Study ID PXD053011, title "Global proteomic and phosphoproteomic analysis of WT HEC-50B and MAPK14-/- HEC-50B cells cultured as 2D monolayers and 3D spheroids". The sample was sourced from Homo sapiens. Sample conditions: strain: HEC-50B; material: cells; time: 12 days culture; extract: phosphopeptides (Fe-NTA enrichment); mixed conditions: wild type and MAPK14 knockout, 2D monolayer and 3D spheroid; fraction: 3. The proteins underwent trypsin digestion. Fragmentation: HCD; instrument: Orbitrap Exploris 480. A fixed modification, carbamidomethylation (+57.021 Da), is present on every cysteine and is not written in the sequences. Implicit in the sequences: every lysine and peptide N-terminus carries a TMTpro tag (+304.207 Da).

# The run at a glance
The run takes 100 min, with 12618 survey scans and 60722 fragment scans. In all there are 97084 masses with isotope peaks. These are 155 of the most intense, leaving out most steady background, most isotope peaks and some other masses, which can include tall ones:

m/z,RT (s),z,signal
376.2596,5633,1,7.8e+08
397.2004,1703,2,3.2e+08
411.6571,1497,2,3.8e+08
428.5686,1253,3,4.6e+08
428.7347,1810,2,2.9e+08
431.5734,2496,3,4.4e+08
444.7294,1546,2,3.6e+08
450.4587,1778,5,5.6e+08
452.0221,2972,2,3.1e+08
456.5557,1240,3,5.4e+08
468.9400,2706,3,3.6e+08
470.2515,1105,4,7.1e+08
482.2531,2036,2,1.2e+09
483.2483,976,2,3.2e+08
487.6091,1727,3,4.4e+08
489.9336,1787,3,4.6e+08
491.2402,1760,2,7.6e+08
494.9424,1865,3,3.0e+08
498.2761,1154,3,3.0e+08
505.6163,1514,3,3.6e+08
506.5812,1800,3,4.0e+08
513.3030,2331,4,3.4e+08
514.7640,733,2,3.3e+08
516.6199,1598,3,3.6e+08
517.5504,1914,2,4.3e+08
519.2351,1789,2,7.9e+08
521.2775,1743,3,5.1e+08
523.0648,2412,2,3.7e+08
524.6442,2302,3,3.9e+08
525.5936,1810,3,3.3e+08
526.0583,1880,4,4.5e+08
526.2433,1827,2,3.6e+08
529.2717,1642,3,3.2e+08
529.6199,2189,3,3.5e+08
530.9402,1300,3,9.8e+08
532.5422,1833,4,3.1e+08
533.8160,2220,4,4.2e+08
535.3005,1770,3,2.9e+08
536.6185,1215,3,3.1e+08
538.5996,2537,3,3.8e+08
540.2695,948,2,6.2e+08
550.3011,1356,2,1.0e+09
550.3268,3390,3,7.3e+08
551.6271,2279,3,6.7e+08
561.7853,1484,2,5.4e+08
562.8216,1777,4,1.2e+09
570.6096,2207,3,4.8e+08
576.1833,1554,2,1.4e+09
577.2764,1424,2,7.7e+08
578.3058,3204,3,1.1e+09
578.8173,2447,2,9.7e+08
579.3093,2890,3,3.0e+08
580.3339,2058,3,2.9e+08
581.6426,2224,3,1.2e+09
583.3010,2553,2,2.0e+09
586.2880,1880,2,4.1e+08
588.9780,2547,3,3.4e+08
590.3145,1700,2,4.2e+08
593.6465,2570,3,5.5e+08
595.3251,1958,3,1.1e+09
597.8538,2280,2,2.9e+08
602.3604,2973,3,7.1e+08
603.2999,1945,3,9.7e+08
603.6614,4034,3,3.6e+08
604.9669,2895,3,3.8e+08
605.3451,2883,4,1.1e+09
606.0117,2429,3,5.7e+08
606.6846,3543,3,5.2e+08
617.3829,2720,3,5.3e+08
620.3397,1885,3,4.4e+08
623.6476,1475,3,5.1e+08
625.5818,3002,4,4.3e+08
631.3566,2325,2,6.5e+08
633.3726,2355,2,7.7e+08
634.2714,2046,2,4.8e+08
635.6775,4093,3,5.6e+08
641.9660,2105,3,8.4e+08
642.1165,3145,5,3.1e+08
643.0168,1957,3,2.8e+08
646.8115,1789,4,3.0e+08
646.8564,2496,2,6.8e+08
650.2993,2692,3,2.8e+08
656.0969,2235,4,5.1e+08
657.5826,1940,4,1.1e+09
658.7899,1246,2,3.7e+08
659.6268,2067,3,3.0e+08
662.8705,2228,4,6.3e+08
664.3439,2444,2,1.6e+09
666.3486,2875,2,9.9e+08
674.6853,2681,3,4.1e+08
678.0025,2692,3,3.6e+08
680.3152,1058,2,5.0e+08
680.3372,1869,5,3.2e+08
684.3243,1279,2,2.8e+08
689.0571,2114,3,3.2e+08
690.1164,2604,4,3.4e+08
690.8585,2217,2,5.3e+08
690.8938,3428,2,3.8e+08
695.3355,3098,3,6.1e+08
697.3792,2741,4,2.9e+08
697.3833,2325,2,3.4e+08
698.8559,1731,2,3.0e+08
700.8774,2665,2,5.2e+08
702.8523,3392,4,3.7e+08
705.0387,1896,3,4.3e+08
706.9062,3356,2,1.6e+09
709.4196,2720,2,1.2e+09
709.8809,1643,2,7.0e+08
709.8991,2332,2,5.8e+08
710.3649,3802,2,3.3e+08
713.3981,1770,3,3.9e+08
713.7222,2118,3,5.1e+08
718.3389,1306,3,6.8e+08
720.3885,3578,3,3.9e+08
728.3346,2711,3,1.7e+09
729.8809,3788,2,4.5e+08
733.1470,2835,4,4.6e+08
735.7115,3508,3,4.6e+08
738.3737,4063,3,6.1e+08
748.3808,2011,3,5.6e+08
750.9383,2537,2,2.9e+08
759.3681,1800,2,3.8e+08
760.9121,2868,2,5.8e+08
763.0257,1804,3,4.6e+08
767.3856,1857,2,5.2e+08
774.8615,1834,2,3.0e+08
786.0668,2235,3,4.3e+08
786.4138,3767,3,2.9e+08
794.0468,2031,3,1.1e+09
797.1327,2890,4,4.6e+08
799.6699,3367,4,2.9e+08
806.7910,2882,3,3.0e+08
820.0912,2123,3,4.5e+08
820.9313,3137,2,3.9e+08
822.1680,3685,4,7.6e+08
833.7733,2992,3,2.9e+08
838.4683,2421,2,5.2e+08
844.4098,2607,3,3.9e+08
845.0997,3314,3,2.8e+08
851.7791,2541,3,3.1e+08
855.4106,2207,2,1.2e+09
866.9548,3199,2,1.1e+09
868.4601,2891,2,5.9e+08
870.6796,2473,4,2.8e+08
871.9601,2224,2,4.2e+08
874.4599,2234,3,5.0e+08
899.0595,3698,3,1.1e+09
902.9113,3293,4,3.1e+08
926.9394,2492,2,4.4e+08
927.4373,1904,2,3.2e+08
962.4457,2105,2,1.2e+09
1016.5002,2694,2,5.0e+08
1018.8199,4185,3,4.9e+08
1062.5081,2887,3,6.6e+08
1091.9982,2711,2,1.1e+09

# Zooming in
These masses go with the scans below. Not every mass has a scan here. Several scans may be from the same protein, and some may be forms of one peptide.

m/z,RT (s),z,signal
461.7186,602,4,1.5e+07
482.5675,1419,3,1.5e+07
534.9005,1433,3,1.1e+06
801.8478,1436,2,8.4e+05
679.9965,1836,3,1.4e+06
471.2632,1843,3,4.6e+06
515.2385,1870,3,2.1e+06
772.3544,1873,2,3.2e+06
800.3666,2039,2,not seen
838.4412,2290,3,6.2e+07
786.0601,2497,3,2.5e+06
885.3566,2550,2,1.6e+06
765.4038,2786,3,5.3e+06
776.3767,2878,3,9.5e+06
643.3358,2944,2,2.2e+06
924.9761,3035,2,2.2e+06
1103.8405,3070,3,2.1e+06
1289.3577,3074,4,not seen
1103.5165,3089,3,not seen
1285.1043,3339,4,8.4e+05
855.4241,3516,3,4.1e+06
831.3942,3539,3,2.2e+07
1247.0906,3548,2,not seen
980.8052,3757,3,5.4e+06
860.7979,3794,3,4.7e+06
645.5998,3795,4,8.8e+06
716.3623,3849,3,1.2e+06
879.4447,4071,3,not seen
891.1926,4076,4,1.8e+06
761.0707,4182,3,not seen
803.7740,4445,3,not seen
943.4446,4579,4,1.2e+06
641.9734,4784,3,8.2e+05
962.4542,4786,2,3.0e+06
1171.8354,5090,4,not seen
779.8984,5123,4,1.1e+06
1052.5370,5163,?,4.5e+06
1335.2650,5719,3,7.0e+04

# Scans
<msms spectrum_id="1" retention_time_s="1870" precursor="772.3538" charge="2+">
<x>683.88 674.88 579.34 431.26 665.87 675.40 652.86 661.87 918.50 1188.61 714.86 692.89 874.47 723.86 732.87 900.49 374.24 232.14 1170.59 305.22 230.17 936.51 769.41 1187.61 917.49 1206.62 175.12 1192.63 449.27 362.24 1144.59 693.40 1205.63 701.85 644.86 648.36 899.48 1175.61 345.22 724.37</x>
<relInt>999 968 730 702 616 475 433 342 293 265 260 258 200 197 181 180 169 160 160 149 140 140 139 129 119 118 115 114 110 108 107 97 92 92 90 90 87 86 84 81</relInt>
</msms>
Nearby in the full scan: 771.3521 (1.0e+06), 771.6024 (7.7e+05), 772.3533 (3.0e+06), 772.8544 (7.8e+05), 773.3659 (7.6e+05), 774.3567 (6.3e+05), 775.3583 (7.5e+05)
Assignment: GS(ph)PATS(ph)PHLGR
P(correct): 0.95
From: Ras and Rab interactor 1 (RIN1, Q13671)
Assigned peaks: y5 (579.34) | b2-H3PO4 (431.26) | y2 (232.14) | cleaved tag (305.22) | y9-H3PO4 (917.49) | y1 (175.12) | b1 (362.24) | y6-H3PO4 (648.36) | y3 (345.22)

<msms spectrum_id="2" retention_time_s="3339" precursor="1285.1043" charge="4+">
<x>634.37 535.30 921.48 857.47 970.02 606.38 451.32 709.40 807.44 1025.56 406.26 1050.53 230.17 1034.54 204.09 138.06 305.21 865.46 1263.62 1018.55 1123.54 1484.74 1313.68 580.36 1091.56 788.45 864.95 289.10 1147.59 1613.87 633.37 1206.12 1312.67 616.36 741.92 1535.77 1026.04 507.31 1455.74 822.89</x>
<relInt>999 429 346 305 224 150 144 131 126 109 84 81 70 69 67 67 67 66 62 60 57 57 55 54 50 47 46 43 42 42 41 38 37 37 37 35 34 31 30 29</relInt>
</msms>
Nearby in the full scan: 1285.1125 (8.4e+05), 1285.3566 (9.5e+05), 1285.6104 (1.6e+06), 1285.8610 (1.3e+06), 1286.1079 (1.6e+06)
Assignment: TEVPGS(ph)PAGTEGNCQEATGPSTVDTQNEPLDMKEPDEEK
P(correct): 0.98
From: Leucine-rich repeat flightless-interacting protein 1 (LRRFIP1, Q32MZ4)
Assigned peaks: b3 (634.37) | b2 (535.30) | y5 (921.48) | b6-H3PO4 (857.47) | y11++ (970.02) | a3 (606.38) | y1 (451.32) | y3 (709.40) | y8++ (807.44) | b8-H3PO4 (1025.56) | b1 (406.26) | y6 (1050.53) | y12++ (1034.54) | cleaved tag (305.21) | y9++ isotope (865.46) | y16++ (1263.62) | internal PLDMKE (1018.55) | b8 (1123.54) | b11-H3PO4 isotope (1313.68) | y2 (580.36) | y13++ (1091.56) | b5 (788.45) | y9++ (864.95) | internal CQ (289.10) | y8 (1613.87) | y15++ (1206.12) | b11-H3PO4 (1312.67) | b3-H2O (616.36) | y7++ (741.92) | a2 (507.31) | y20++ (1455.74)

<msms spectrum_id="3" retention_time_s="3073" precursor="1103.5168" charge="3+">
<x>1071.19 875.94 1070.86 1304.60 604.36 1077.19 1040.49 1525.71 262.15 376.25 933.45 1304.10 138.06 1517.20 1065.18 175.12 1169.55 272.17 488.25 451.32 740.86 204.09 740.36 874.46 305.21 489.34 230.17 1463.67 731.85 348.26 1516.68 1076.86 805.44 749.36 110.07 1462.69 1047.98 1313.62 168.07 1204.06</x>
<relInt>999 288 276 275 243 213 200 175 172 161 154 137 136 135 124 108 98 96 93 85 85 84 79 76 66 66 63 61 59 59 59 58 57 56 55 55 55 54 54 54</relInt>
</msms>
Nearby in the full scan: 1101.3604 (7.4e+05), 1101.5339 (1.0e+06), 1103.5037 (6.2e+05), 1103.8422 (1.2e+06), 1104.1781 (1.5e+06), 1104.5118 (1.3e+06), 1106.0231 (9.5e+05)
Assignment: ALDSNS(ph)LENDDLSAPGREPGHFNPESR
P(correct): 0.85
Could also be: anything else (0.15)
From: Leucine-rich repeat flightless-interacting protein 1 (LRRFIP1, Q32MZ4)
Assigned peaks: prec-H3PO4+++ isotope (1071.19) | y16++ (875.94) | prec-H3PO4+++ (1070.86) | y24-H3PO4++ isotope (1304.60) | b3 (604.36) | y9 (1040.49) | y2 (262.15) | b1 (376.25) | y17++ (933.45) | y24-H3PO4++ (1304.10) | y1 (175.12) | y4 (488.25) | y13++ isotope (740.86) | y13++ (740.36) | b6-H3PO4 (874.46) | cleaved tag (305.21) | b2 (489.34) | y13-NH3++ (731.85) | a1 (348.26) | b5 (805.44) | y6 (749.36) | imm(H) (110.07) | y13-NH3 (1462.69) | y19++ (1047.98)

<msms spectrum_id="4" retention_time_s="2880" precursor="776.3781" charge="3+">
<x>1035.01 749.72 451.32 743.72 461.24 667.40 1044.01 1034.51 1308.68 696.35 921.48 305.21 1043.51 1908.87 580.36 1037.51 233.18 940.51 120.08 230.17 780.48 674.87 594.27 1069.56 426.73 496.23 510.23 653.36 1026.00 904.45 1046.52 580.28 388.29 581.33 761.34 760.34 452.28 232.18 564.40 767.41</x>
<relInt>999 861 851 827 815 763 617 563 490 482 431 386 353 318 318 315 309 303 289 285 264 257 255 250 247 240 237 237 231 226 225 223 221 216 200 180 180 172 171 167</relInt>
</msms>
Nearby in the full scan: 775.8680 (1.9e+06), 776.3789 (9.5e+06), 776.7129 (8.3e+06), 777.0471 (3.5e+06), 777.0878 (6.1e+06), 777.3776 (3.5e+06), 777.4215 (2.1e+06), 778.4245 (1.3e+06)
Assignment: FEDRS(ph)PAAECLSEK
P(correct): 0.99
From: Heat shock protein 75 kDa, mitochondrial (TRAP1, Q12931)
Assigned peaks: y1 (451.32) | prec-H3PO4+++ (743.72) | b5-H3PO4++ (461.24) | y3 (667.40) | y9 (1308.68) | b3 (696.35) | b5-H3PO4 (921.48) | cleaved tag (305.21) | y2 (580.36) | y5 (940.51) | imm(F) (120.08) | y4 (780.48) | b7++ (594.27) | y6 (1069.56) | b4++ (426.73) | b5++ (510.23) | b2 (581.33) | b1 (452.28) | y11-H3PO4++ (767.41)

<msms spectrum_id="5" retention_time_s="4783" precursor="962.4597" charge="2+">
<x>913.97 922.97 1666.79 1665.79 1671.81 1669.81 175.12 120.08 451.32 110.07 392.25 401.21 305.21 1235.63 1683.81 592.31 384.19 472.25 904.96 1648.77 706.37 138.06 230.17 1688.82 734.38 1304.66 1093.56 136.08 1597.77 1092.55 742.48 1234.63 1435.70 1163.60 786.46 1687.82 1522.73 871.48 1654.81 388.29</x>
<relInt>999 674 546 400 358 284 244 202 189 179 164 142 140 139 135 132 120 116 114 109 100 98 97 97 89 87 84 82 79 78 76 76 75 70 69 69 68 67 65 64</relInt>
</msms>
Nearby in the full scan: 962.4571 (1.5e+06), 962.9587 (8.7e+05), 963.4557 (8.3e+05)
Assignment: SMS(ph)AAFCSLLAPER
P(correct): 0.98
From: Ras and Rab interactor 1 (RIN1, Q13671)
Assigned peaks: y1 (175.12) | imm(F) (120.08) | b1 (392.25) | y3 (401.21) | cleaved tag (305.21) | b3-H3PO4 (592.31) | y3-NH3 (384.19) | y4 (472.25) | b5-H3PO4 (734.38) | y9 isotope (1093.56) | y9 (1092.55) | y11 (1234.63) | y10 (1163.60)

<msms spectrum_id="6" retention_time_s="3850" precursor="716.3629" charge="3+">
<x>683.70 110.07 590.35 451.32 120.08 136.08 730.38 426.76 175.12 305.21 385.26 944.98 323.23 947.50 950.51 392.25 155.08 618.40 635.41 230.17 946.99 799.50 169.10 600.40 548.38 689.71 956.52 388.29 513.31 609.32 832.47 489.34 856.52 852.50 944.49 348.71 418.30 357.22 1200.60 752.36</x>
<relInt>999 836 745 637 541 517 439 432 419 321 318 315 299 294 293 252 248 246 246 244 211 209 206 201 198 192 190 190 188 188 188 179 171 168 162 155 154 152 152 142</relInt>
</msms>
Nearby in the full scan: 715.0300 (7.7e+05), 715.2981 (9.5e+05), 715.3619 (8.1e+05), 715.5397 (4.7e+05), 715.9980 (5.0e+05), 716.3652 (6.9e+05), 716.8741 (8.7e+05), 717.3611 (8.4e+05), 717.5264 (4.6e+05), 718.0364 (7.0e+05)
Assignment: GLDIESYDS(ph)LERPLR
P(correct): 0.90
From: Inactive tyrosine-protein kinase PEAK1 (PEAK1, Q9H792)
Assigned peaks: prec-H3PO4+++ (683.70) | b3 (590.35) | imm(Y) (136.08) | y12-H3PO4++ (730.38) | y7-H3PO4++ (426.76) | y1 (175.12) | cleaved tag (305.21) | y3 (385.26) | y6++ (392.25) | y10-H3PO4++ (609.32) | b5 (832.47) | y7-H3PO4 (852.50)

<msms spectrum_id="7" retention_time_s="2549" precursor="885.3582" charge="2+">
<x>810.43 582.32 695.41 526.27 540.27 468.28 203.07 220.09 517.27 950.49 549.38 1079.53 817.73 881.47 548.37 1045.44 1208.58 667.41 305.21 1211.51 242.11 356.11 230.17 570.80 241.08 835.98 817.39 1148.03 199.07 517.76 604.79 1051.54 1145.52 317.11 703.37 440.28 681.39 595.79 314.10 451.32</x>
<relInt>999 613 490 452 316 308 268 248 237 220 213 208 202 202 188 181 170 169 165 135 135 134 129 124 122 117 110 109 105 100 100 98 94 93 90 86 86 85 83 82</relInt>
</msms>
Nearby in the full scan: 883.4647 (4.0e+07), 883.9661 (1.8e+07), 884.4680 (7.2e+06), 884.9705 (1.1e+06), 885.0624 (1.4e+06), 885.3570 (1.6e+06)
Assignment: YNLDAS(ph)EEEDSN
P(correct): 0.99
From: Zinc finger Ran-binding domain-containing protein 2 (ZRANB2, O95218)
Assigned peaks: b4 (810.43) | b2 (582.32) | b3 (695.41) | b1 (468.28) | y2-NH3 (203.07) | y2 (220.09) | b6-H3PO4 (950.49) | b7-H3PO4 (1079.53) | b5 (881.47) | b8-H3PO4 (1208.58) | a3 (667.41) | cleaved tag (305.21) | y3-H2O (317.11) | a1 (440.28)

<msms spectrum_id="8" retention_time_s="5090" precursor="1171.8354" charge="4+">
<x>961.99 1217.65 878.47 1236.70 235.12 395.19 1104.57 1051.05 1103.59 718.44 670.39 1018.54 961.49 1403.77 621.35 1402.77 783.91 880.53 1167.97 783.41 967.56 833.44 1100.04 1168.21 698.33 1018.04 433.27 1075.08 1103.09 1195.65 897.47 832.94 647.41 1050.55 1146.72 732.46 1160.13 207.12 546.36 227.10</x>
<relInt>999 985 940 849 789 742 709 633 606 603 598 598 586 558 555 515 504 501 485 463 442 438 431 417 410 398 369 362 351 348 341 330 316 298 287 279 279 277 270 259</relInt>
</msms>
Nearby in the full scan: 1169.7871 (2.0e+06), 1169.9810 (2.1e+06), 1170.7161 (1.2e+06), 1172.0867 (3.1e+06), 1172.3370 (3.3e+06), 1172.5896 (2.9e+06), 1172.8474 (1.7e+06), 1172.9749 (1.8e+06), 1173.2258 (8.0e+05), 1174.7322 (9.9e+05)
Assignment: QLTACPELPHNVQEILGLAPPAEPHS(ph)PS(ph)PTASPLPLSPTR
P(correct): 0.90
From: TBC1 domain family member 17 (TBC1D17, Q9HA65)
Assigned peaks: b14++ isotope (961.99) | b8 (1217.65) | b5 (878.47) | y12 (1236.70) | internal PH (235.12) | internal PPAE (395.19) | b7 (1104.57) | b17++ isotope (1103.59) | b4 (718.44) | y6 (670.39) | b15++ isotope (1018.54) | b14++ (961.49) | y14-H3PO4 isotope (1403.77) | y14-H3PO4 (1402.77) | b11++ isotope (783.91) | y8 (880.53) | b11++ (783.41) | y9 (967.56) | b12++ isotope (833.44) | b15++ (1018.04) | b1 (433.27) | b17++ (1103.09) | b12++ (832.94) | b3 (647.41) | internal PH-CO (207.12) | b2 (546.36) | internal PE (227.10)

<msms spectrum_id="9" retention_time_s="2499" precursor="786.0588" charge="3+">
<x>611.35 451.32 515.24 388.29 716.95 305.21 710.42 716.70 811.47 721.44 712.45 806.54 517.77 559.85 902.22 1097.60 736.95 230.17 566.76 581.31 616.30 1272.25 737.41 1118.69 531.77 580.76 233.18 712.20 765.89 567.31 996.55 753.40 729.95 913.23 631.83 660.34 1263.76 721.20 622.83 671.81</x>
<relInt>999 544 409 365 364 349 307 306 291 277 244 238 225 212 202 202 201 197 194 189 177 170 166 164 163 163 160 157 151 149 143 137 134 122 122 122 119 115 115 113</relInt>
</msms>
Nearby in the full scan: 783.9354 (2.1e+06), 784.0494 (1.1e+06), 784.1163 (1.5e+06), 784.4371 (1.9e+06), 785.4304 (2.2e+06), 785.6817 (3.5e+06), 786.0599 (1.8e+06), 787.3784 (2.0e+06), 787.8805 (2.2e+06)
Assignment: RES(ph)TGNMVTGQTVCK
P(correct): 0.50
Could also be: REST(ph)GNMVTGQTVCK (0.45)
From: Condensin complex subunit 1 (NCAPD2, Q15021)
Assigned peaks for the leading candidate: y2 (611.35) | y1 (451.32) | b6++ (515.24) | cleaved tag (305.21) | y3 (710.42) | y4 (811.47) | y7 (1097.60) | b8-H3PO4++ (581.31) | b7-H3PO4++ (531.77) | b7++ (580.76) | y6 (996.55) | prec-H3PO4+++ (753.40) | b9-H3PO4++ (631.83) | b10-H3PO4++ (660.34) | b9-H2O++ (671.81)

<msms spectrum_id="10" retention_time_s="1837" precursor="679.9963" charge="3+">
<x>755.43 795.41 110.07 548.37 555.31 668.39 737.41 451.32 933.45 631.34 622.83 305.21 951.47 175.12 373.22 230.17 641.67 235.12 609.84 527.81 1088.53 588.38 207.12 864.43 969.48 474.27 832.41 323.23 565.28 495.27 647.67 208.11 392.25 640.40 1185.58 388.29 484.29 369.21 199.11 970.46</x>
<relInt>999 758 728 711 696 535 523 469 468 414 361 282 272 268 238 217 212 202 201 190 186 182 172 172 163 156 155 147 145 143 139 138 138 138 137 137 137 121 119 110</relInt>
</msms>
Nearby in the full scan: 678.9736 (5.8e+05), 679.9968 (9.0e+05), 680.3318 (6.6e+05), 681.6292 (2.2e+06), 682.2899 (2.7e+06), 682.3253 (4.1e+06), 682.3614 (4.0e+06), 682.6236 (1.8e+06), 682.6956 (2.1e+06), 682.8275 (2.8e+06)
Assignment: SYISPHSS(ph)PSHTPTR
P(correct): 0.98
From: Autophagy-related protein 2 homolog B (ATG2B, Q96BY7)
Assigned peaks: b4 (755.43) | y7 (795.41) | imm(H) (110.07) | b2 (555.31) | b3 (668.39) | b4-H2O (737.41) | cleaved tag (305.21) | y9-H3PO4 (951.47) | y1 (175.12) | y3 (373.22) | internal PH (235.12) | y10-H3PO4 (1088.53) | internal PH-CO (207.12) | y8-H3PO4 (864.43) | y4 (474.27) | b6++ (495.27) | b1 (392.25) | a3 (640.40) | y11-H3PO4 (1185.58) | internal TP (199.11)

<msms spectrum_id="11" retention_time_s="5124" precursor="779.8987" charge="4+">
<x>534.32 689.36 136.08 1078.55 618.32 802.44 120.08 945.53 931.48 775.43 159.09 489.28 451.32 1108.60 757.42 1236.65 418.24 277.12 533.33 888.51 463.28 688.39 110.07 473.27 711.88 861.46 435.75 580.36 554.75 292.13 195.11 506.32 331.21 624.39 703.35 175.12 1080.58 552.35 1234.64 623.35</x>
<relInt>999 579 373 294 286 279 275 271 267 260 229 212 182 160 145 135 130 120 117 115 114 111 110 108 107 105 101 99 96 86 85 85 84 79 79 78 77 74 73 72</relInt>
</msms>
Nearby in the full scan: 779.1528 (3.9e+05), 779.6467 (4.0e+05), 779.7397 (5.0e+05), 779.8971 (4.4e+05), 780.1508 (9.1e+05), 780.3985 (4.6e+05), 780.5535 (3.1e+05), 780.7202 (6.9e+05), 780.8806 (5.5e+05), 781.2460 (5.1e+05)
Assignment: SAAPGSLGYQWLSDGSGVFEIAEASGVR picked at isotope +1
P(correct): 0.99
From: Heat shock protein 75 kDa, mitochondrial (TRAP1, Q12931)
Assigned peaks: b3 (534.32) | y7 (689.36) | imm(Y) (136.08) | y10 (1078.55) | y6 (618.32) | y8 (802.44) | imm(F) (120.08) | b8 (945.53) | y9 (931.48) | b6 (775.43) | imm(W) (159.09) | y5 (489.28) | b9 (1108.60) | b6-H2O (757.42) | b10 (1236.65) | y4 (418.24) | internal FE (277.12) | b7 (888.51) | b2 (463.28) | b5 (688.39) | internal YQ (292.13) | a3 (506.32) | y3 (331.21) | y1 (175.12) | y12 (1234.64)

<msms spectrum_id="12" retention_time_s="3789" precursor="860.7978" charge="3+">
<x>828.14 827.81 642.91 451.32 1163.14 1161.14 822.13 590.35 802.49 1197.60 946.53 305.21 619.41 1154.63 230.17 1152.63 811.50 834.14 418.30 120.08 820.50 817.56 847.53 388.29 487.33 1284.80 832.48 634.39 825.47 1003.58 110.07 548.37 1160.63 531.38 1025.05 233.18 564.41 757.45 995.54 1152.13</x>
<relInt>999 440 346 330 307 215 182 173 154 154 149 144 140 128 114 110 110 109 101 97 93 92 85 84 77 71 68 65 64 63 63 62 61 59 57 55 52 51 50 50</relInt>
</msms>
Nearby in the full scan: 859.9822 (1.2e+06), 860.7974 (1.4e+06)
Assignment: GLDIESYDS(ph)LERPLRK picked at isotope +1
P(correct): 0.90
From: Inactive tyrosine-protein kinase PEAK1 (PEAK1, Q9H792)
Assigned peaks: prec-H3PO4+++ isotope (828.14) | prec-H3PO4+++ (827.81) | y8-H3PO4++ (642.91) | y1 (451.32) | b3 (590.35) | b8 (1197.60) | y13-H3PO4++ (946.53) | cleaved tag (305.21) | y4 (817.56) | y5++ (487.33) | y8-H3PO4 (1284.80) | b5 (832.48) | y11-H3PO4++ (825.47)

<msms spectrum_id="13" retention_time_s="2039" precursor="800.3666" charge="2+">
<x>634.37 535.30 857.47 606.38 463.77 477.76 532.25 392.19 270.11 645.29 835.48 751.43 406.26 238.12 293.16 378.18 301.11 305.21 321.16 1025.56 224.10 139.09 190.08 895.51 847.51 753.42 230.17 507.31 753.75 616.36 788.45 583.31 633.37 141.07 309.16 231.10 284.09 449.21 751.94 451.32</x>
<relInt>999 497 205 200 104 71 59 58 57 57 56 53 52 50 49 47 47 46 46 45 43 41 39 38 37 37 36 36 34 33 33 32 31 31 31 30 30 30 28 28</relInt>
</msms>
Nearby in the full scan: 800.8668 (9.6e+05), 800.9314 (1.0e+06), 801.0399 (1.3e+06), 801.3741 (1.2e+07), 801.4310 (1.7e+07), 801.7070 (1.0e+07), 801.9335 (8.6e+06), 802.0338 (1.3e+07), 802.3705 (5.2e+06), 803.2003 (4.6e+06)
Relative to scan 2, the neutral mass is about 3537.67 Da lighter. The peaks in common include scan 2's b1, b2, b3 and b5.
Assignment: TEVPGS(ph)PAGTEGN
P(correct): 0.99
From: Leucine-rich repeat flightless-interacting protein 1 (LRRFIP1, Q32MZ4)
Assigned peaks: b3 (634.37) | b2 (535.30) | b6-H3PO4 (857.47) | a3 (606.38) | y7 (645.29) | b1 (406.26) | y3-H2O (301.11) | cleaved tag (305.21) | b8-H3PO4 (1025.56) | y2 (190.08) | a2 (507.31) | b3-H2O (616.36) | b5 (788.45) | internal TE (231.10)

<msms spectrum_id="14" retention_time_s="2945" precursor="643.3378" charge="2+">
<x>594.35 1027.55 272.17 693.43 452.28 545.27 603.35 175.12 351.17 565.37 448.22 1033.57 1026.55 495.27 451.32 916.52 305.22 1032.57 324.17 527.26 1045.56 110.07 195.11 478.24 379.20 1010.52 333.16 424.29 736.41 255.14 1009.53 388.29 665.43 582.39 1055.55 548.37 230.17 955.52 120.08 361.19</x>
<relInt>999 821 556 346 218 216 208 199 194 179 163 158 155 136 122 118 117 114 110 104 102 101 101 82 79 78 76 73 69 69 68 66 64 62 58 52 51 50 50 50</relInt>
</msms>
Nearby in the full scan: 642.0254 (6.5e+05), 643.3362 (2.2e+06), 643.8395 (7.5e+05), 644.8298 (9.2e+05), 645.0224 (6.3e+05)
Assignment: FLQPGS(ph)PR
P(correct): 0.99
From: Glutathione S-transferase A1 (GSTA1, P08263) (or a close relative)
Assigned peaks: prec-H3PO4++ (594.35) | y2 (272.17) | b3 (693.43) | b1 (452.28) | y1 (175.12) | b2 (565.37) | y5-H3PO4 (495.27) | b6-H3PO4 (916.52) | cleaved tag (305.22) | a1 (424.29) | y7-H3PO4 (736.41) | y2-NH3 (255.14) | a3 (665.43) | imm(F) (120.08)

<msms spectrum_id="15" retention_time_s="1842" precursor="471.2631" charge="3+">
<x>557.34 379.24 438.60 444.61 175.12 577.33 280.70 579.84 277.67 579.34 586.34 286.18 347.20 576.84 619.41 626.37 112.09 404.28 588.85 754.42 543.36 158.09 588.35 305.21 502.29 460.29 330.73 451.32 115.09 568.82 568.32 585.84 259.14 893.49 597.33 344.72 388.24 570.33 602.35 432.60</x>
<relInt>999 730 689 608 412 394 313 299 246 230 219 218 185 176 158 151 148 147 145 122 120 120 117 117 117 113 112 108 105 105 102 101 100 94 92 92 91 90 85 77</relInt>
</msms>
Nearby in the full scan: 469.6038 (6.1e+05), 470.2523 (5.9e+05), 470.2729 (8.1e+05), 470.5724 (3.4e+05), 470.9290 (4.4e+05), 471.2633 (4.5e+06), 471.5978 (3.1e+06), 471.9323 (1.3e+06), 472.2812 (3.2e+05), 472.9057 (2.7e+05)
Assignment: VRQS(ph)PLATR
P(correct): 0.99
From: Peroxisomal membrane protein PEX14 (PEX14, O75381)
Assigned peaks: y5 (557.34) | b4-H3PO4++ (379.24) | prec-H3PO4+++ (438.60) | y1 (175.12) | b2++ (280.70) | y3 (347.20) | y6-H3PO4 (626.37) | imm(R-NH3) (112.09) | b1 (404.28) | y7-H3PO4 (754.42) | b2-NH3 (543.36) | y1-NH3 (158.09) | cleaved tag (305.21) | y4 (460.29) | y2-NH3 (259.14) | b3++ (344.72)

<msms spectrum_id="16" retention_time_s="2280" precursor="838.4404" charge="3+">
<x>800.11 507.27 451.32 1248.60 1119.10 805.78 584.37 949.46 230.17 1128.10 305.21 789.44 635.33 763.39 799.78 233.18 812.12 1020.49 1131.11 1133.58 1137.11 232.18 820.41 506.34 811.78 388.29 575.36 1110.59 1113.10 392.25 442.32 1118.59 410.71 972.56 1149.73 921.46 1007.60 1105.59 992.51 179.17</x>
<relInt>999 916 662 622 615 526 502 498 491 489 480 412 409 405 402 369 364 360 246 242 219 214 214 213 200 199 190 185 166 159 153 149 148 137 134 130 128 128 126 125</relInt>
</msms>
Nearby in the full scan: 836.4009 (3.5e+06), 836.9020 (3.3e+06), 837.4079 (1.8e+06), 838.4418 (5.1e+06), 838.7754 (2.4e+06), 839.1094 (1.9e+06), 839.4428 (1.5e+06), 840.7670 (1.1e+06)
Assignment: SDQQGEALDSS(ph)QKK
P(correct): 0.75
Could also be: SDQQGEALDS(ph)SQKK (0.20)
From: Leucine-rich repeat flightless-interacting protein 1 (LRRFIP1, Q32MZ4)
Assigned peaks for the leading candidate: b2 (507.27) | y1 (451.32) | b9 (1248.60) | prec-H3PO4+++ (805.78) | y5-H3PO4++ (584.37) | b6 (949.46) | cleaved tag (305.21) | b3 (635.33) | b4 (763.39) | b7 (1020.49) | b8 (1133.58) | b5 (820.41) | y3++ (506.34) | b1 (392.25) | y2++ (442.32) | a6 (921.46)

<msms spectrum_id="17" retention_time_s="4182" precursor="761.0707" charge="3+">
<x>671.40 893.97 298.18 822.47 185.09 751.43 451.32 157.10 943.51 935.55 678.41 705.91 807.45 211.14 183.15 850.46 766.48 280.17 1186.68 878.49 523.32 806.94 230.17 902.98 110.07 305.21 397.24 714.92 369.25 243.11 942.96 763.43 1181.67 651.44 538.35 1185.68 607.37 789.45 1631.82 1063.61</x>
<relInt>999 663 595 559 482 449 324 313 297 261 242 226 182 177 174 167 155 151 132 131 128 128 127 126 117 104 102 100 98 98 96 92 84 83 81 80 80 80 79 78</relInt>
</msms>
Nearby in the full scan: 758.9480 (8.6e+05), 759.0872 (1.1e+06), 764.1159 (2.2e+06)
Assignment: AFLDALQNQAEAS(ph)SK
P(correct): 0.85
Could also be: anything else (0.15)
From: Heat shock protein 75 kDa, mitochondrial (TRAP1, Q12931)
Assigned peaks: b5 (822.47) | b4 (751.43) | y1 (451.32) | b6 (935.55) | y4-H3PO4 (678.41) | y5-H3PO4 (807.45) | y6-H3PO4 (878.49) | b2 (523.32) | cleaved tag (305.21) | y2 (538.35) | y3-H3PO4 (607.37) | b7 (1063.61)

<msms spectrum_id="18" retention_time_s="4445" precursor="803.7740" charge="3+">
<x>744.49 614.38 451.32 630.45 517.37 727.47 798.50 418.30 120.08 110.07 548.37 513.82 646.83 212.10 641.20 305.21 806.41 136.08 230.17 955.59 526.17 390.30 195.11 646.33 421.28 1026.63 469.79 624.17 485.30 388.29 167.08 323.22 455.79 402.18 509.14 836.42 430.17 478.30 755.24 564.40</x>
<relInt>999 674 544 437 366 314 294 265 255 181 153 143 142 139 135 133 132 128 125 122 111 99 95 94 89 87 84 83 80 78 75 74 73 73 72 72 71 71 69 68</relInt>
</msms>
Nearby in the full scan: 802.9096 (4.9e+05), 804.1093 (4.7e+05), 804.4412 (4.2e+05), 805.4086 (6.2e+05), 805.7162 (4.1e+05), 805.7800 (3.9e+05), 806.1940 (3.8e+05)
Assignment: IVINPNAY(ph)DNLAIYK
P(correct): 0.99
From: Inactive tyrosine-protein kinase PEAK1 (PEAK1, Q9H792)
Assigned peaks: b4 (744.49) | y2 (614.38) | y1 (451.32) | b3 (630.45) | b2 (517.37) | y3 (727.47) | y4 (798.50) | b1 (418.30) | internal NP (212.10) | internal PNAY(ph)D (641.20) | cleaved tag (305.21) | imm(Y) (136.08) | b6 (955.59) | internal PNAY(ph) (526.17) | a1 (390.30) | b7 (1026.63) | internal PNAY(ph)DN (755.24)

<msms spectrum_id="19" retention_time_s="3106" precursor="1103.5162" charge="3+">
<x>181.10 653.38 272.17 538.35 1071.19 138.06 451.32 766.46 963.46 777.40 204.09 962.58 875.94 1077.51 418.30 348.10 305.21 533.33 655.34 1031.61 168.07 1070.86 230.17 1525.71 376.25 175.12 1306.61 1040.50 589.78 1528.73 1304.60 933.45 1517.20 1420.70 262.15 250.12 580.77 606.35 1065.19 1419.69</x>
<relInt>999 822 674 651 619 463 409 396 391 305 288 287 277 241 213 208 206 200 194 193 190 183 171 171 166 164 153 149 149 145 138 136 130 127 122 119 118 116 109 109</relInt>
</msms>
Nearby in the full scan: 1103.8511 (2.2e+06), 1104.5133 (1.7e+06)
Assignment: ALDS(ph)NSLENDDLSAPGREPGHFNPESR
P(correct): 0.45
Could also be: ALDSNS(ph)LENDDLSAPGREPGHFNPESR (0.15); anything else (0.40)
From: Leucine-rich repeat flightless-interacting protein 1 (LRRFIP1, Q32MZ4), if the peptide is right
Assigned peaks for the leading candidate: prec-H3PO4+++ isotope (1071.19) | y16++ (875.94) | cleaved tag (305.21) | prec-H3PO4+++ (1070.86) | b1 (376.25) | y1 (175.12) | y9 (1040.50) | y17++ (933.45) | y2 (262.15)

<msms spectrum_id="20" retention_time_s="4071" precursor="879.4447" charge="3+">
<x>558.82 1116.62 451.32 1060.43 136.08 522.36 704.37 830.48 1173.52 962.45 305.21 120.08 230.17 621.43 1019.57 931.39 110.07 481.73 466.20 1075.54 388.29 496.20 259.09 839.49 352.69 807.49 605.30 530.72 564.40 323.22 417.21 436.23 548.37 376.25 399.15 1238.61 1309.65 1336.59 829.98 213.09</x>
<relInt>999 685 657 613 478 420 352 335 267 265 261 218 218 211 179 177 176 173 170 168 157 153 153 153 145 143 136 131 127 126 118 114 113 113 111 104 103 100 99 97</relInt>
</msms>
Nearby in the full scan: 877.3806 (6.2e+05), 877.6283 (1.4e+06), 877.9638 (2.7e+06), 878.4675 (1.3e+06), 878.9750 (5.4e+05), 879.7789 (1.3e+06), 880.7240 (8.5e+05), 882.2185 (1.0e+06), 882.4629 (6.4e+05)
Assignment: ACS(ph)VEELYAIPPDADVAK
P(correct): 0.99
From: Inactive tyrosine-protein kinase PEAK1 (PEAK1, Q9H792)
Assigned peaks: y8++ (558.82) | y8 (1116.62) | y1 (451.32) | b6 (1060.43) | imm(Y) (136.08) | y2 (522.36) | b4-H3PO4 (704.37) | b7 (1173.52) | b6-H3PO4 (962.45) | cleaved tag (305.21) | y3 (621.43) | y7 (1019.57) | b5 (931.39) | b7-H3PO4 (1075.54) | internal PPDAD (496.20) | internal EE (259.09) | y5 (807.49) | b3-H3PO4 (605.30) | b1 (376.25) | internal PDAD (399.15) | b8-H3PO4 (1238.61) | b9-H3PO4 (1309.65) | b8 (1336.59) | internal PD (213.09)

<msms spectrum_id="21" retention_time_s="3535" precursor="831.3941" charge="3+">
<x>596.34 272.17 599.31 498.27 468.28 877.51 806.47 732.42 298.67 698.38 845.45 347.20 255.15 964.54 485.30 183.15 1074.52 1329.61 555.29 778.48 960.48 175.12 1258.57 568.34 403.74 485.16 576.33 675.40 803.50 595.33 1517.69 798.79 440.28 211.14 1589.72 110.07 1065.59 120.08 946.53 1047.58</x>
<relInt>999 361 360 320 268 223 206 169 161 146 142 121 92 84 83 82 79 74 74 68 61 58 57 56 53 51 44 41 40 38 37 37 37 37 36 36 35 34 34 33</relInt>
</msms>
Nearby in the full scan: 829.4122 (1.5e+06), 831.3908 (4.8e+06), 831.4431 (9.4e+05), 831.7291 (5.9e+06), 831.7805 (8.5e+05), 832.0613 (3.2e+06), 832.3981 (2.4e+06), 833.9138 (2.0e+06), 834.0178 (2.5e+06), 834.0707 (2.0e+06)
Assignment: YQPLASTAS(ph)DNDFVTPEPR
P(correct): 0.99
From: Condensin complex subunit 1 (NCAPD2, Q15021)
Assigned peaks: b2 (596.34) | y2 (272.17) | y5 (599.31) | y4 (498.27) | b1 (468.28) | b5 (877.51) | b4 (806.47) | y6 (698.38) | y7 (845.45) | y2-NH3 (255.15) | b6 (964.54) | internal PL-CO (183.15) | y9 (1074.52) | y12-H3PO4 (1329.61) | a4 (778.48) | y8 (960.48) | y1 (175.12) | y11-H3PO4 (1258.57) | a2 (568.34) | y14-H3PO4 (1517.69) | a1 (440.28) | internal PL (211.14) | b7 (1065.59) | imm(F) (120.08) | b6-H2O (946.53) | b7-H2O (1047.58)

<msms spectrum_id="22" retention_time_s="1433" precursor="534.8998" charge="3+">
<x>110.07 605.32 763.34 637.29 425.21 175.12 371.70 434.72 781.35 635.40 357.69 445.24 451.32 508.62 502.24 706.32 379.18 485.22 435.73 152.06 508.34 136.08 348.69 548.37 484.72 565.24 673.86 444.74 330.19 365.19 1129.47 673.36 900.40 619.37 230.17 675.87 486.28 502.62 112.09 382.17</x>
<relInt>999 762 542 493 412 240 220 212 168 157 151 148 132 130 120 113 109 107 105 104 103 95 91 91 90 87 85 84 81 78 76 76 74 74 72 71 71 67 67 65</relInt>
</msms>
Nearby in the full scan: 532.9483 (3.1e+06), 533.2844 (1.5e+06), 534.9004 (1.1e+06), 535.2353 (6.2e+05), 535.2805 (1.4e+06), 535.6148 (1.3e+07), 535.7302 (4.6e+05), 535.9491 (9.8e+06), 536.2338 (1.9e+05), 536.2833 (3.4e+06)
Assignment: AGGDHGS(ph)PDSYR
P(correct): 0.99
From: Adenylosuccinate lyase (ADSL, P30566)
Assigned peaks: imm(H) (110.07) | b4 (605.32) | y7-H3PO4 (763.34) | y5 (637.29) | y3 (425.21) | y1 (175.12) | b5++ (371.70) | b7-H3PO4++ (434.72) | prec-H3PO4+++ (502.24) | y6-H3PO4 (706.32) | imm(Y) (136.08) | y11-H3PO4++ (565.24) | y11-H3PO4 (1129.47) | y8-H3PO4 (900.40) | imm(R-NH3) (112.09) | y7-H3PO4++ (382.17)

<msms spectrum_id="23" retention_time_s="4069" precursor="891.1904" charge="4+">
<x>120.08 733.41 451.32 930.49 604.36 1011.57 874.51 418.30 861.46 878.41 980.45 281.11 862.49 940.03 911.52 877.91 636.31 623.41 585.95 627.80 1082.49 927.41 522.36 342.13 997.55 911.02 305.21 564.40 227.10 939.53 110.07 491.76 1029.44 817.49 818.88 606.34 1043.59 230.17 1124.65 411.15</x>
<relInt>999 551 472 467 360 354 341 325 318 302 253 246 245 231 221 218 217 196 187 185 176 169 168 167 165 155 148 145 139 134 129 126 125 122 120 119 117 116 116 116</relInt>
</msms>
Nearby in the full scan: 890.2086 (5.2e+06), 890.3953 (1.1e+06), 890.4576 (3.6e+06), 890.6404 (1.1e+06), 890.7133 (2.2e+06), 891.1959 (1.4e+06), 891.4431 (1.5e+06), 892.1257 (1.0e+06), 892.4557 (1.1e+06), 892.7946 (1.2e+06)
Assignment: IGEEQS(ph)PEDAEDGPPELLFIHGGHTAK
P(correct): 0.99
From: Histone-binding protein RBBP4 (RBBP4, Q09028)
Assigned peaks: imm(F) (120.08) | b4 (733.41) | y1 (451.32) | b6-H3PO4 (930.49) | b3 (604.36) | y7 (1011.57) | y6 (874.51) | b1 (418.30) | b5 (861.46) | b24+++ (980.45) | y13++ (862.49) | y15++ isotope (940.03) | y14++ isotope (911.52) | y3 (623.41) | y2 (522.36) | internal PED (342.13) | y14++ (911.02) | cleaved tag (305.21) | internal PE (227.10) | y15++ (939.53) | imm(H) (110.07) | y5 (817.49) | y8 (1124.65)

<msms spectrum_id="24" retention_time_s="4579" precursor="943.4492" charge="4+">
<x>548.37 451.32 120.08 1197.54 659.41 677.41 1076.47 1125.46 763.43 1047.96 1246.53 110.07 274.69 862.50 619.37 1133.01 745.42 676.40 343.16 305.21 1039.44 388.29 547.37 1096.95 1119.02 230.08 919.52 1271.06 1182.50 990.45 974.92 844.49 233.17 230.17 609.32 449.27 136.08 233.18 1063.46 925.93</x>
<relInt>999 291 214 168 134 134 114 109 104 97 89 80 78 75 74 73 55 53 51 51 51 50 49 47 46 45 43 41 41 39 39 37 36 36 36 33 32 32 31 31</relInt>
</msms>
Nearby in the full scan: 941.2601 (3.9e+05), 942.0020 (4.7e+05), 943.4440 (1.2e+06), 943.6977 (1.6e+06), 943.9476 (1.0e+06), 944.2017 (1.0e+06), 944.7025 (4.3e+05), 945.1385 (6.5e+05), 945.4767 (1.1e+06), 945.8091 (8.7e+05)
Assignment: GSVAGSVGCCS(ph)ERQEEDGLEFLDNLEPK
P(correct): 0.99
From: Desmocollin-2 (DSC2, Q02487)
Assigned peaks: y2 (548.37) | y1 (451.32) | imm(F) (120.08) | b20-H3PO4++ (1197.54) | y3-H2O (659.41) | y3 (677.41) | b18-H3PO4++ (1076.47) | b18++ (1125.46) | b6 (763.43) | b17-H3PO4++ (1047.96) | b20++ (1246.53) | y2++ (274.69) | b7 (862.50) | b4 (619.37) | b19-H3PO4++ (1133.01) | b6-H2O (745.42) | b5 (676.40) | internal LDN (343.16) | cleaved tag (305.21) | b16++ (1039.44) | b17++ (1096.95) | internal DN (230.08) | b8 (919.52) | b21-H3PO4++ (1271.06) | b16-H3PO4++ (990.45) | b15++ (974.92) | b7-H2O (844.49) | b2 (449.27) | b15-H3PO4++ (925.93)

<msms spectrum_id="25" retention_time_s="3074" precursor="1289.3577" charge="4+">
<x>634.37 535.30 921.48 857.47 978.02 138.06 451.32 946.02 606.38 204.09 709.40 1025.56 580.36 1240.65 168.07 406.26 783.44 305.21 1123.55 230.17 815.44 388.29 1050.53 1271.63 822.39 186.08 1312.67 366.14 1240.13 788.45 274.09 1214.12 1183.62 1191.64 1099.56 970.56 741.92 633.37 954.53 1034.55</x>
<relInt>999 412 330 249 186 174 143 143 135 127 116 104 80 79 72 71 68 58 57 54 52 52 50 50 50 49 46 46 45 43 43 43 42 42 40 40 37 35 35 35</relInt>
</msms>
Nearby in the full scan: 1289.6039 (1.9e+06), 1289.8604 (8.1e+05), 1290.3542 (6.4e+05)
Assignment: TEVPGS(ph)PAGTEGNCQEATGPSTVDTQNEPLDM(ox)KEPDEEK picked at isotope +1
P(correct): 0.95
From: Leucine-rich repeat flightless-interacting protein 1 (LRRFIP1, Q32MZ4)
Assigned peaks: b3 (634.37) | b2 (535.30) | y5 (921.48) | b6-H3PO4 (857.47) | y11++ (978.02) | y1 (451.32) | y11-CH4SO++ (946.02) | a3 (606.38) | y3 (709.40) | b8-H3PO4 (1025.56) | y2 (580.36) | b1 (406.26) | y8-CH4SO++ (783.44) | cleaved tag (305.21) | y8++ (815.44) | y6 (1050.53) | y16++ (1271.63) | b11-H3PO4 (1312.67) | b5 (788.45) | y15++ (1214.12) | b10-H3PO4 (1183.62) | y13++ (1099.56) | y7++ (741.92) | b7-H3PO4 (954.53) | internal PLDM(ox)KE (1034.55)

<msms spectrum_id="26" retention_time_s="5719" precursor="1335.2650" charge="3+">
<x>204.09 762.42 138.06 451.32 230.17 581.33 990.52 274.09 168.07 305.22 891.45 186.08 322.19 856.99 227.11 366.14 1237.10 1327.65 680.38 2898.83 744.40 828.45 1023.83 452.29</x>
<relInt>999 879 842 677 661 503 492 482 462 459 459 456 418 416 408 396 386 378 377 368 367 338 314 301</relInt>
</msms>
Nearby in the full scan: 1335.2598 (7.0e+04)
Assignment: no reliable match

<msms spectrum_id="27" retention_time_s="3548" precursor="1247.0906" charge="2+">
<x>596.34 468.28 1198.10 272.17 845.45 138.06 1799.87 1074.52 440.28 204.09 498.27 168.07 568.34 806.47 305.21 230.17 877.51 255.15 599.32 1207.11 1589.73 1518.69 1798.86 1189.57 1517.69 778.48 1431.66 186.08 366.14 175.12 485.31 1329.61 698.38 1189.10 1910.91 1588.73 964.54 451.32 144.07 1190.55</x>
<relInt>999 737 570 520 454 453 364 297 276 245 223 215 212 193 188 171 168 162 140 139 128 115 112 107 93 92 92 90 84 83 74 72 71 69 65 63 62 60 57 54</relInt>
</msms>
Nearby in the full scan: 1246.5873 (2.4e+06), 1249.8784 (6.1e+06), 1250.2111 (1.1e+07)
Assignment: YQPLASTAS(ph)DNDFVTPEPR picked at isotope +1
P(correct): 0.85
Could also be: YQPLAST(ph)ASDNDFVTPEPR picked at isotope +1 (0.15)
From: Condensin complex subunit 1 (NCAPD2, Q15021)
Assigned peaks for the leading candidate: b2 (596.34) | b1 (468.28) | y2 (272.17) | y7 (845.45) | y17-H3PO4 isotope (1799.87) | y9 (1074.52) | a1 (440.28) | y4 (498.27) | a2 (568.34) | b4 (806.47) | cleaved tag (305.21) | b5 (877.51) | y2-NH3 (255.15) | y5 (599.32) | y15-H3PO4 isotope (1589.73) | y14-H3PO4 isotope (1518.69) | y17-H3PO4 (1798.86) | y14-H3PO4 (1517.69) | a4 (778.48) | y1 (175.12) | y12-H3PO4 (1329.61) | y6 (698.38) | y15-H3PO4 (1588.73) | b6 (964.54)

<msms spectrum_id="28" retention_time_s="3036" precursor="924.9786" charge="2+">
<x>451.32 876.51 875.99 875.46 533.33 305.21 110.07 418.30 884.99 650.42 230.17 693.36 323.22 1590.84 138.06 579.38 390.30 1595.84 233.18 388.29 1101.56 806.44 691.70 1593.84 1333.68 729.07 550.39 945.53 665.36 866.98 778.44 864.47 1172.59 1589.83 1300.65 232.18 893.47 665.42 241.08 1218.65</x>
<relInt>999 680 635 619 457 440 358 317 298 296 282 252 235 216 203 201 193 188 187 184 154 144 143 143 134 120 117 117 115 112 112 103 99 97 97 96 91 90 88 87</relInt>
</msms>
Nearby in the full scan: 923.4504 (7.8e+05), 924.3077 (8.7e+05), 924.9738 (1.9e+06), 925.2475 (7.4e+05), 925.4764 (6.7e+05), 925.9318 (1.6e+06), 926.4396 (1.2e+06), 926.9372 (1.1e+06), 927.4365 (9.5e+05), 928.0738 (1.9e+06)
Assignment: IDCLS(ph)PEAQK
P(correct): 0.99
From: Leucine-rich repeat flightless-interacting protein 1 (LRRFIP1, Q32MZ4)
Assigned peaks: y1 (451.32) | y5 (876.51) | prec-H3PO4++ (875.99) | b5-H3PO4 (875.46) | b2 (533.33) | cleaved tag (305.21) | b1 (418.30) | y3 (650.42) | b3 (693.36) | y2 (579.38) | a1 (390.30) | b7-H3PO4 (1101.56) | b4 (806.44) | y9-H3PO4 (1333.68) | y6-H3PO4 (945.53) | a3 (665.36) | a4 (778.44) | b8-H3PO4 (1172.59) | b9-H3PO4 (1300.65) | y8-H3PO4 (1218.65)

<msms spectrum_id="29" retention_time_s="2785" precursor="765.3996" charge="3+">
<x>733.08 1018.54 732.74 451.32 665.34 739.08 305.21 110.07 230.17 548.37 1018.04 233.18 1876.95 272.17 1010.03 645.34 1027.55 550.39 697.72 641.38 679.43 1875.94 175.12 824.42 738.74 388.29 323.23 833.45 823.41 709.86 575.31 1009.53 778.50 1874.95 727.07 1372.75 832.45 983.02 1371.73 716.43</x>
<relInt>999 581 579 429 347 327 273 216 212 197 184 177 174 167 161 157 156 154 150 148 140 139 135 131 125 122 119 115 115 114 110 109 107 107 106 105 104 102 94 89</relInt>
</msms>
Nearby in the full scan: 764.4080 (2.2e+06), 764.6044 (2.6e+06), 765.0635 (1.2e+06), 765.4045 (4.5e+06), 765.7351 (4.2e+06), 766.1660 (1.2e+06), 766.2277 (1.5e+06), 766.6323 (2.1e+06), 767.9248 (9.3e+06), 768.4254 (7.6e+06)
Assignment: STGDGTLGRAS(ph)EVEVK
P(correct): 0.99
From: Leucine-rich repeat flightless-interacting protein 1 (LRRFIP1, Q32MZ4)
Assigned peaks: prec-H3PO4+++ isotope (733.08) | prec-H3PO4+++ (732.74) | y1 (451.32) | b4 (665.34) | cleaved tag (305.21) | b11-H3PO4++ (645.34) | y2 (550.39) | y3 (679.43) | b6 (823.41) | b12-H3PO4++ (709.86) | b9++ (575.31) | y4 (778.50)

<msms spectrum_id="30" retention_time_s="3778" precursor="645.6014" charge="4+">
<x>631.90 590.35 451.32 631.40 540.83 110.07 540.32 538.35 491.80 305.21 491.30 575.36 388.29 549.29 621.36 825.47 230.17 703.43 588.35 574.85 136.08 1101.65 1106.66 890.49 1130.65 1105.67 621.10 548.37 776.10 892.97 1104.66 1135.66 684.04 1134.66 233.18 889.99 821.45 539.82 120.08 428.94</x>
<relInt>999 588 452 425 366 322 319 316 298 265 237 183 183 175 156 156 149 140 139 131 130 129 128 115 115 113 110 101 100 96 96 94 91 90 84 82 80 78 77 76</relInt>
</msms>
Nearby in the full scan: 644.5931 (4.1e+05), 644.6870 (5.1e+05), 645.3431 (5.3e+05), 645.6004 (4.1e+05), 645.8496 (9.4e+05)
Assignment: GLDIES(ph)YDSLERPLRK
P(correct): 0.50
Could also be: GLDIESYDS(ph)LERPLRK (0.40)
From: Inactive tyrosine-protein kinase PEAK1 (PEAK1, Q9H792)
Assigned peaks for the leading candidate: b3 (590.35) | y1 (451.32) | cleaved tag (305.21) | prec-H3PO4++++ isotope (621.36) | y11-H3PO4++ (825.47) | b4 (703.43) | imm(Y) (136.08) | y12-H3PO4++ isotope (890.49) | prec-H3PO4++++ (621.10) | y12-H3PO4++ (889.99)

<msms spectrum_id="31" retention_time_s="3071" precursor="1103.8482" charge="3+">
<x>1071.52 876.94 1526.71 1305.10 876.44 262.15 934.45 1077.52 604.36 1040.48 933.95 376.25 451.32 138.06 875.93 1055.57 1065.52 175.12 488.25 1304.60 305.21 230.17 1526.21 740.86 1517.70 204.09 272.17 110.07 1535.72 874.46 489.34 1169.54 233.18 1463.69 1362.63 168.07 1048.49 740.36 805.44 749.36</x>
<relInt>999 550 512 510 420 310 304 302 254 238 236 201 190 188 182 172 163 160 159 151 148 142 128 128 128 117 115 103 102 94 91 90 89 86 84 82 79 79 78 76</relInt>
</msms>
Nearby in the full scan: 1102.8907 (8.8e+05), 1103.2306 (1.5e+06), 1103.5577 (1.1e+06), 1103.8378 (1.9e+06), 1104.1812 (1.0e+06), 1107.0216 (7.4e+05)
Assignment: ALDSNS(ph)LENDDLSAPGREPGHFNPESR picked at isotope +1
P(correct): 0.80
Could also be: ALDSNS(ph)LEN(deam)DDLSAPGREPGHFNPESR (0.10); ALDS(ph)NSLENDDLSAPGREPGHFNPESR picked at isotope +1 (0.05)
From: Leucine-rich repeat flightless-interacting protein 1 (LRRFIP1, Q32MZ4)
Assigned peaks for the leading candidate: y16++ 2nd isotope (876.94) | y16++ isotope (876.44) | y2 (262.15) | b3 (604.36) | y9 (1040.48) | b1 (376.25) | y16++ (875.93) | y1 (175.12) | y4 (488.25) | cleaved tag (305.21) | y13++ isotope (740.86) | imm(H) (110.07) | b6-H3PO4 (874.46) | b2 (489.34) | y10 (1169.54) | y13++ (740.36) | b5 (805.44) | y6 (749.36)

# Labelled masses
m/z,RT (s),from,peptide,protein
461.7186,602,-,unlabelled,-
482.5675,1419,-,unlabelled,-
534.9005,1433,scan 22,AGGDHGS(ph)PDSYR,ADSL
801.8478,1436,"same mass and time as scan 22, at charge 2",AGGDHGS(ph)PDSYR,ADSL
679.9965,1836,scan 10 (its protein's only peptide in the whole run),SYISPHSS(ph)PSHTPTR,ATG2B (rests on one peptide)
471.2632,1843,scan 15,VRQS(ph)PLATR,PEX14
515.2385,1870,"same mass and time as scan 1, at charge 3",GS(ph)PATS(ph)PHLGR,RIN1
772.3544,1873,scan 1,GS(ph)PATS(ph)PHLGR,RIN1
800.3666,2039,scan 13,TEVPGS(ph)PAGTEGN,LRRFIP1
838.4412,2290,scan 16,SDQQGEALDSS(ph)QKK (site uncertain),LRRFIP1
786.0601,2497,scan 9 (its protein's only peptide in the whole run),RES(ph)TGNMVTGQTVCK (site uncertain),NCAPD2 (rests on one peptide)
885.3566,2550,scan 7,YNLDAS(ph)EEEDSN,ZRANB2
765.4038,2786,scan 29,STGDGTLGRAS(ph)EVEVK,LRRFIP1
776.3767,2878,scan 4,FEDRS(ph)PAAECLSEK,TRAP1
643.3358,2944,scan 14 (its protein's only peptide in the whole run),FLQPGS(ph)PR,GSTA1 (or a close relative) (rests on one peptide)
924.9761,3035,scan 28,IDCLS(ph)PEAQK,LRRFIP1
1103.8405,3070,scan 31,ALDSNS(ph)LENDDLSAPGREPGHFNPESR picked at isotope +1 (modification uncertain),LRRFIP1
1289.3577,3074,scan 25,TEVPGS(ph)PAGTEGNCQEATGPSTVDTQNEPLDM(ox)KEPDEEK picked at isotope +1,LRRFIP1
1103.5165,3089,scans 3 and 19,ALDSNS(ph)LENDDLSAPGREPGHFNPESR,LRRFIP1
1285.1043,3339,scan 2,TEVPGS(ph)PAGTEGNCQEATGPSTVDTQNEPLDMKEPDEEK,LRRFIP1
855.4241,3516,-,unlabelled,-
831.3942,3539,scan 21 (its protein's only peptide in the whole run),YQPLASTAS(ph)DNDFVTPEPR,NCAPD2 (rests on one peptide)
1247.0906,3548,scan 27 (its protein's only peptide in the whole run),YQPLASTAS(ph)DNDFVTPEPR picked at isotope +1 (site uncertain),NCAPD2 (rests on one peptide)
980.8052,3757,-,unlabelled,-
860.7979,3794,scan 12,GLDIESYDS(ph)LERPLRK picked at isotope +1,PEAK1
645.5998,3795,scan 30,GLDIES(ph)YDSLERPLRK (site uncertain),PEAK1
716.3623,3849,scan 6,GLDIESYDS(ph)LERPLR,PEAK1
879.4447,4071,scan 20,ACS(ph)VEELYAIPPDADVAK,PEAK1
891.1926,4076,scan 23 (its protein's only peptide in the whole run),IGEEQS(ph)PEDAEDGPPELLFIHGGHTAK,RBBP4 (rests on one peptide)
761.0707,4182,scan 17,AFLDALQNQAEAS(ph)SK,TRAP1
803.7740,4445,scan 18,IVINPNAY(ph)DNLAIYK,PEAK1
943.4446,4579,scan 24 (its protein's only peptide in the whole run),GSVAGSVGCCS(ph)ERQEEDGLEFLDNLEPK,DSC2 (rests on one peptide)
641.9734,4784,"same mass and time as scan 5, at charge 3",SMS(ph)AAFCSLLAPER,RIN1
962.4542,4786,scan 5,SMS(ph)AAFCSLLAPER,RIN1
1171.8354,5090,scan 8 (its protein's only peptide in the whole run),QLTACPELPHNVQEILGLAPPAEPHS(ph)PS(ph)PTASPLPLSPTR,TBC1D17 (rests on one peptide)
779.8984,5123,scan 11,SAAPGSLGYQWLSDGSGVFEIAEASGVR picked at isotope +1,TRAP1
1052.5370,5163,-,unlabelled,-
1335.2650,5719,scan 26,unlabelled,-

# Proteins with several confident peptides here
- Scans 1 and 5: 2 peptides of Ras and Rab interactor 1 (RIN1, Q13671). These scans cover residues 332-342 and 349-362 of its 783 residues.
- Scans 2, 3, 13, 16, 25, 28, 29 and 31: 6 peptides of Leucine-rich repeat flightless-interacting protein 1 (LRRFIP1, Q32MZ4). These scans cover residues 12-21, 290-305, 516-568 and 763-789 of its 808 residues. Scan 19 may belong here too.
- Scans 4, 11 and 17: 3 peptides of Heat shock protein 75 kDa, mitochondrial (TRAP1, Q12931). These scans cover residues 182-196, 221-248 and 564-577 of its 704 residues.
- Scans 6, 12, 18, 20 and 30: 4 peptides of Inactive tyrosine-protein kinase PEAK1 (PEAK1, Q9H792). These scans cover residues 628-642, 790-807 and 1209-1224 of its 1746 residues.
- Scans 9, 21 and 27: 2 peptides of Condensin complex subunit 1 (NCAPD2, Q15021). These scans cover residues 583-597 and 1325-1343 of its 1401 residues.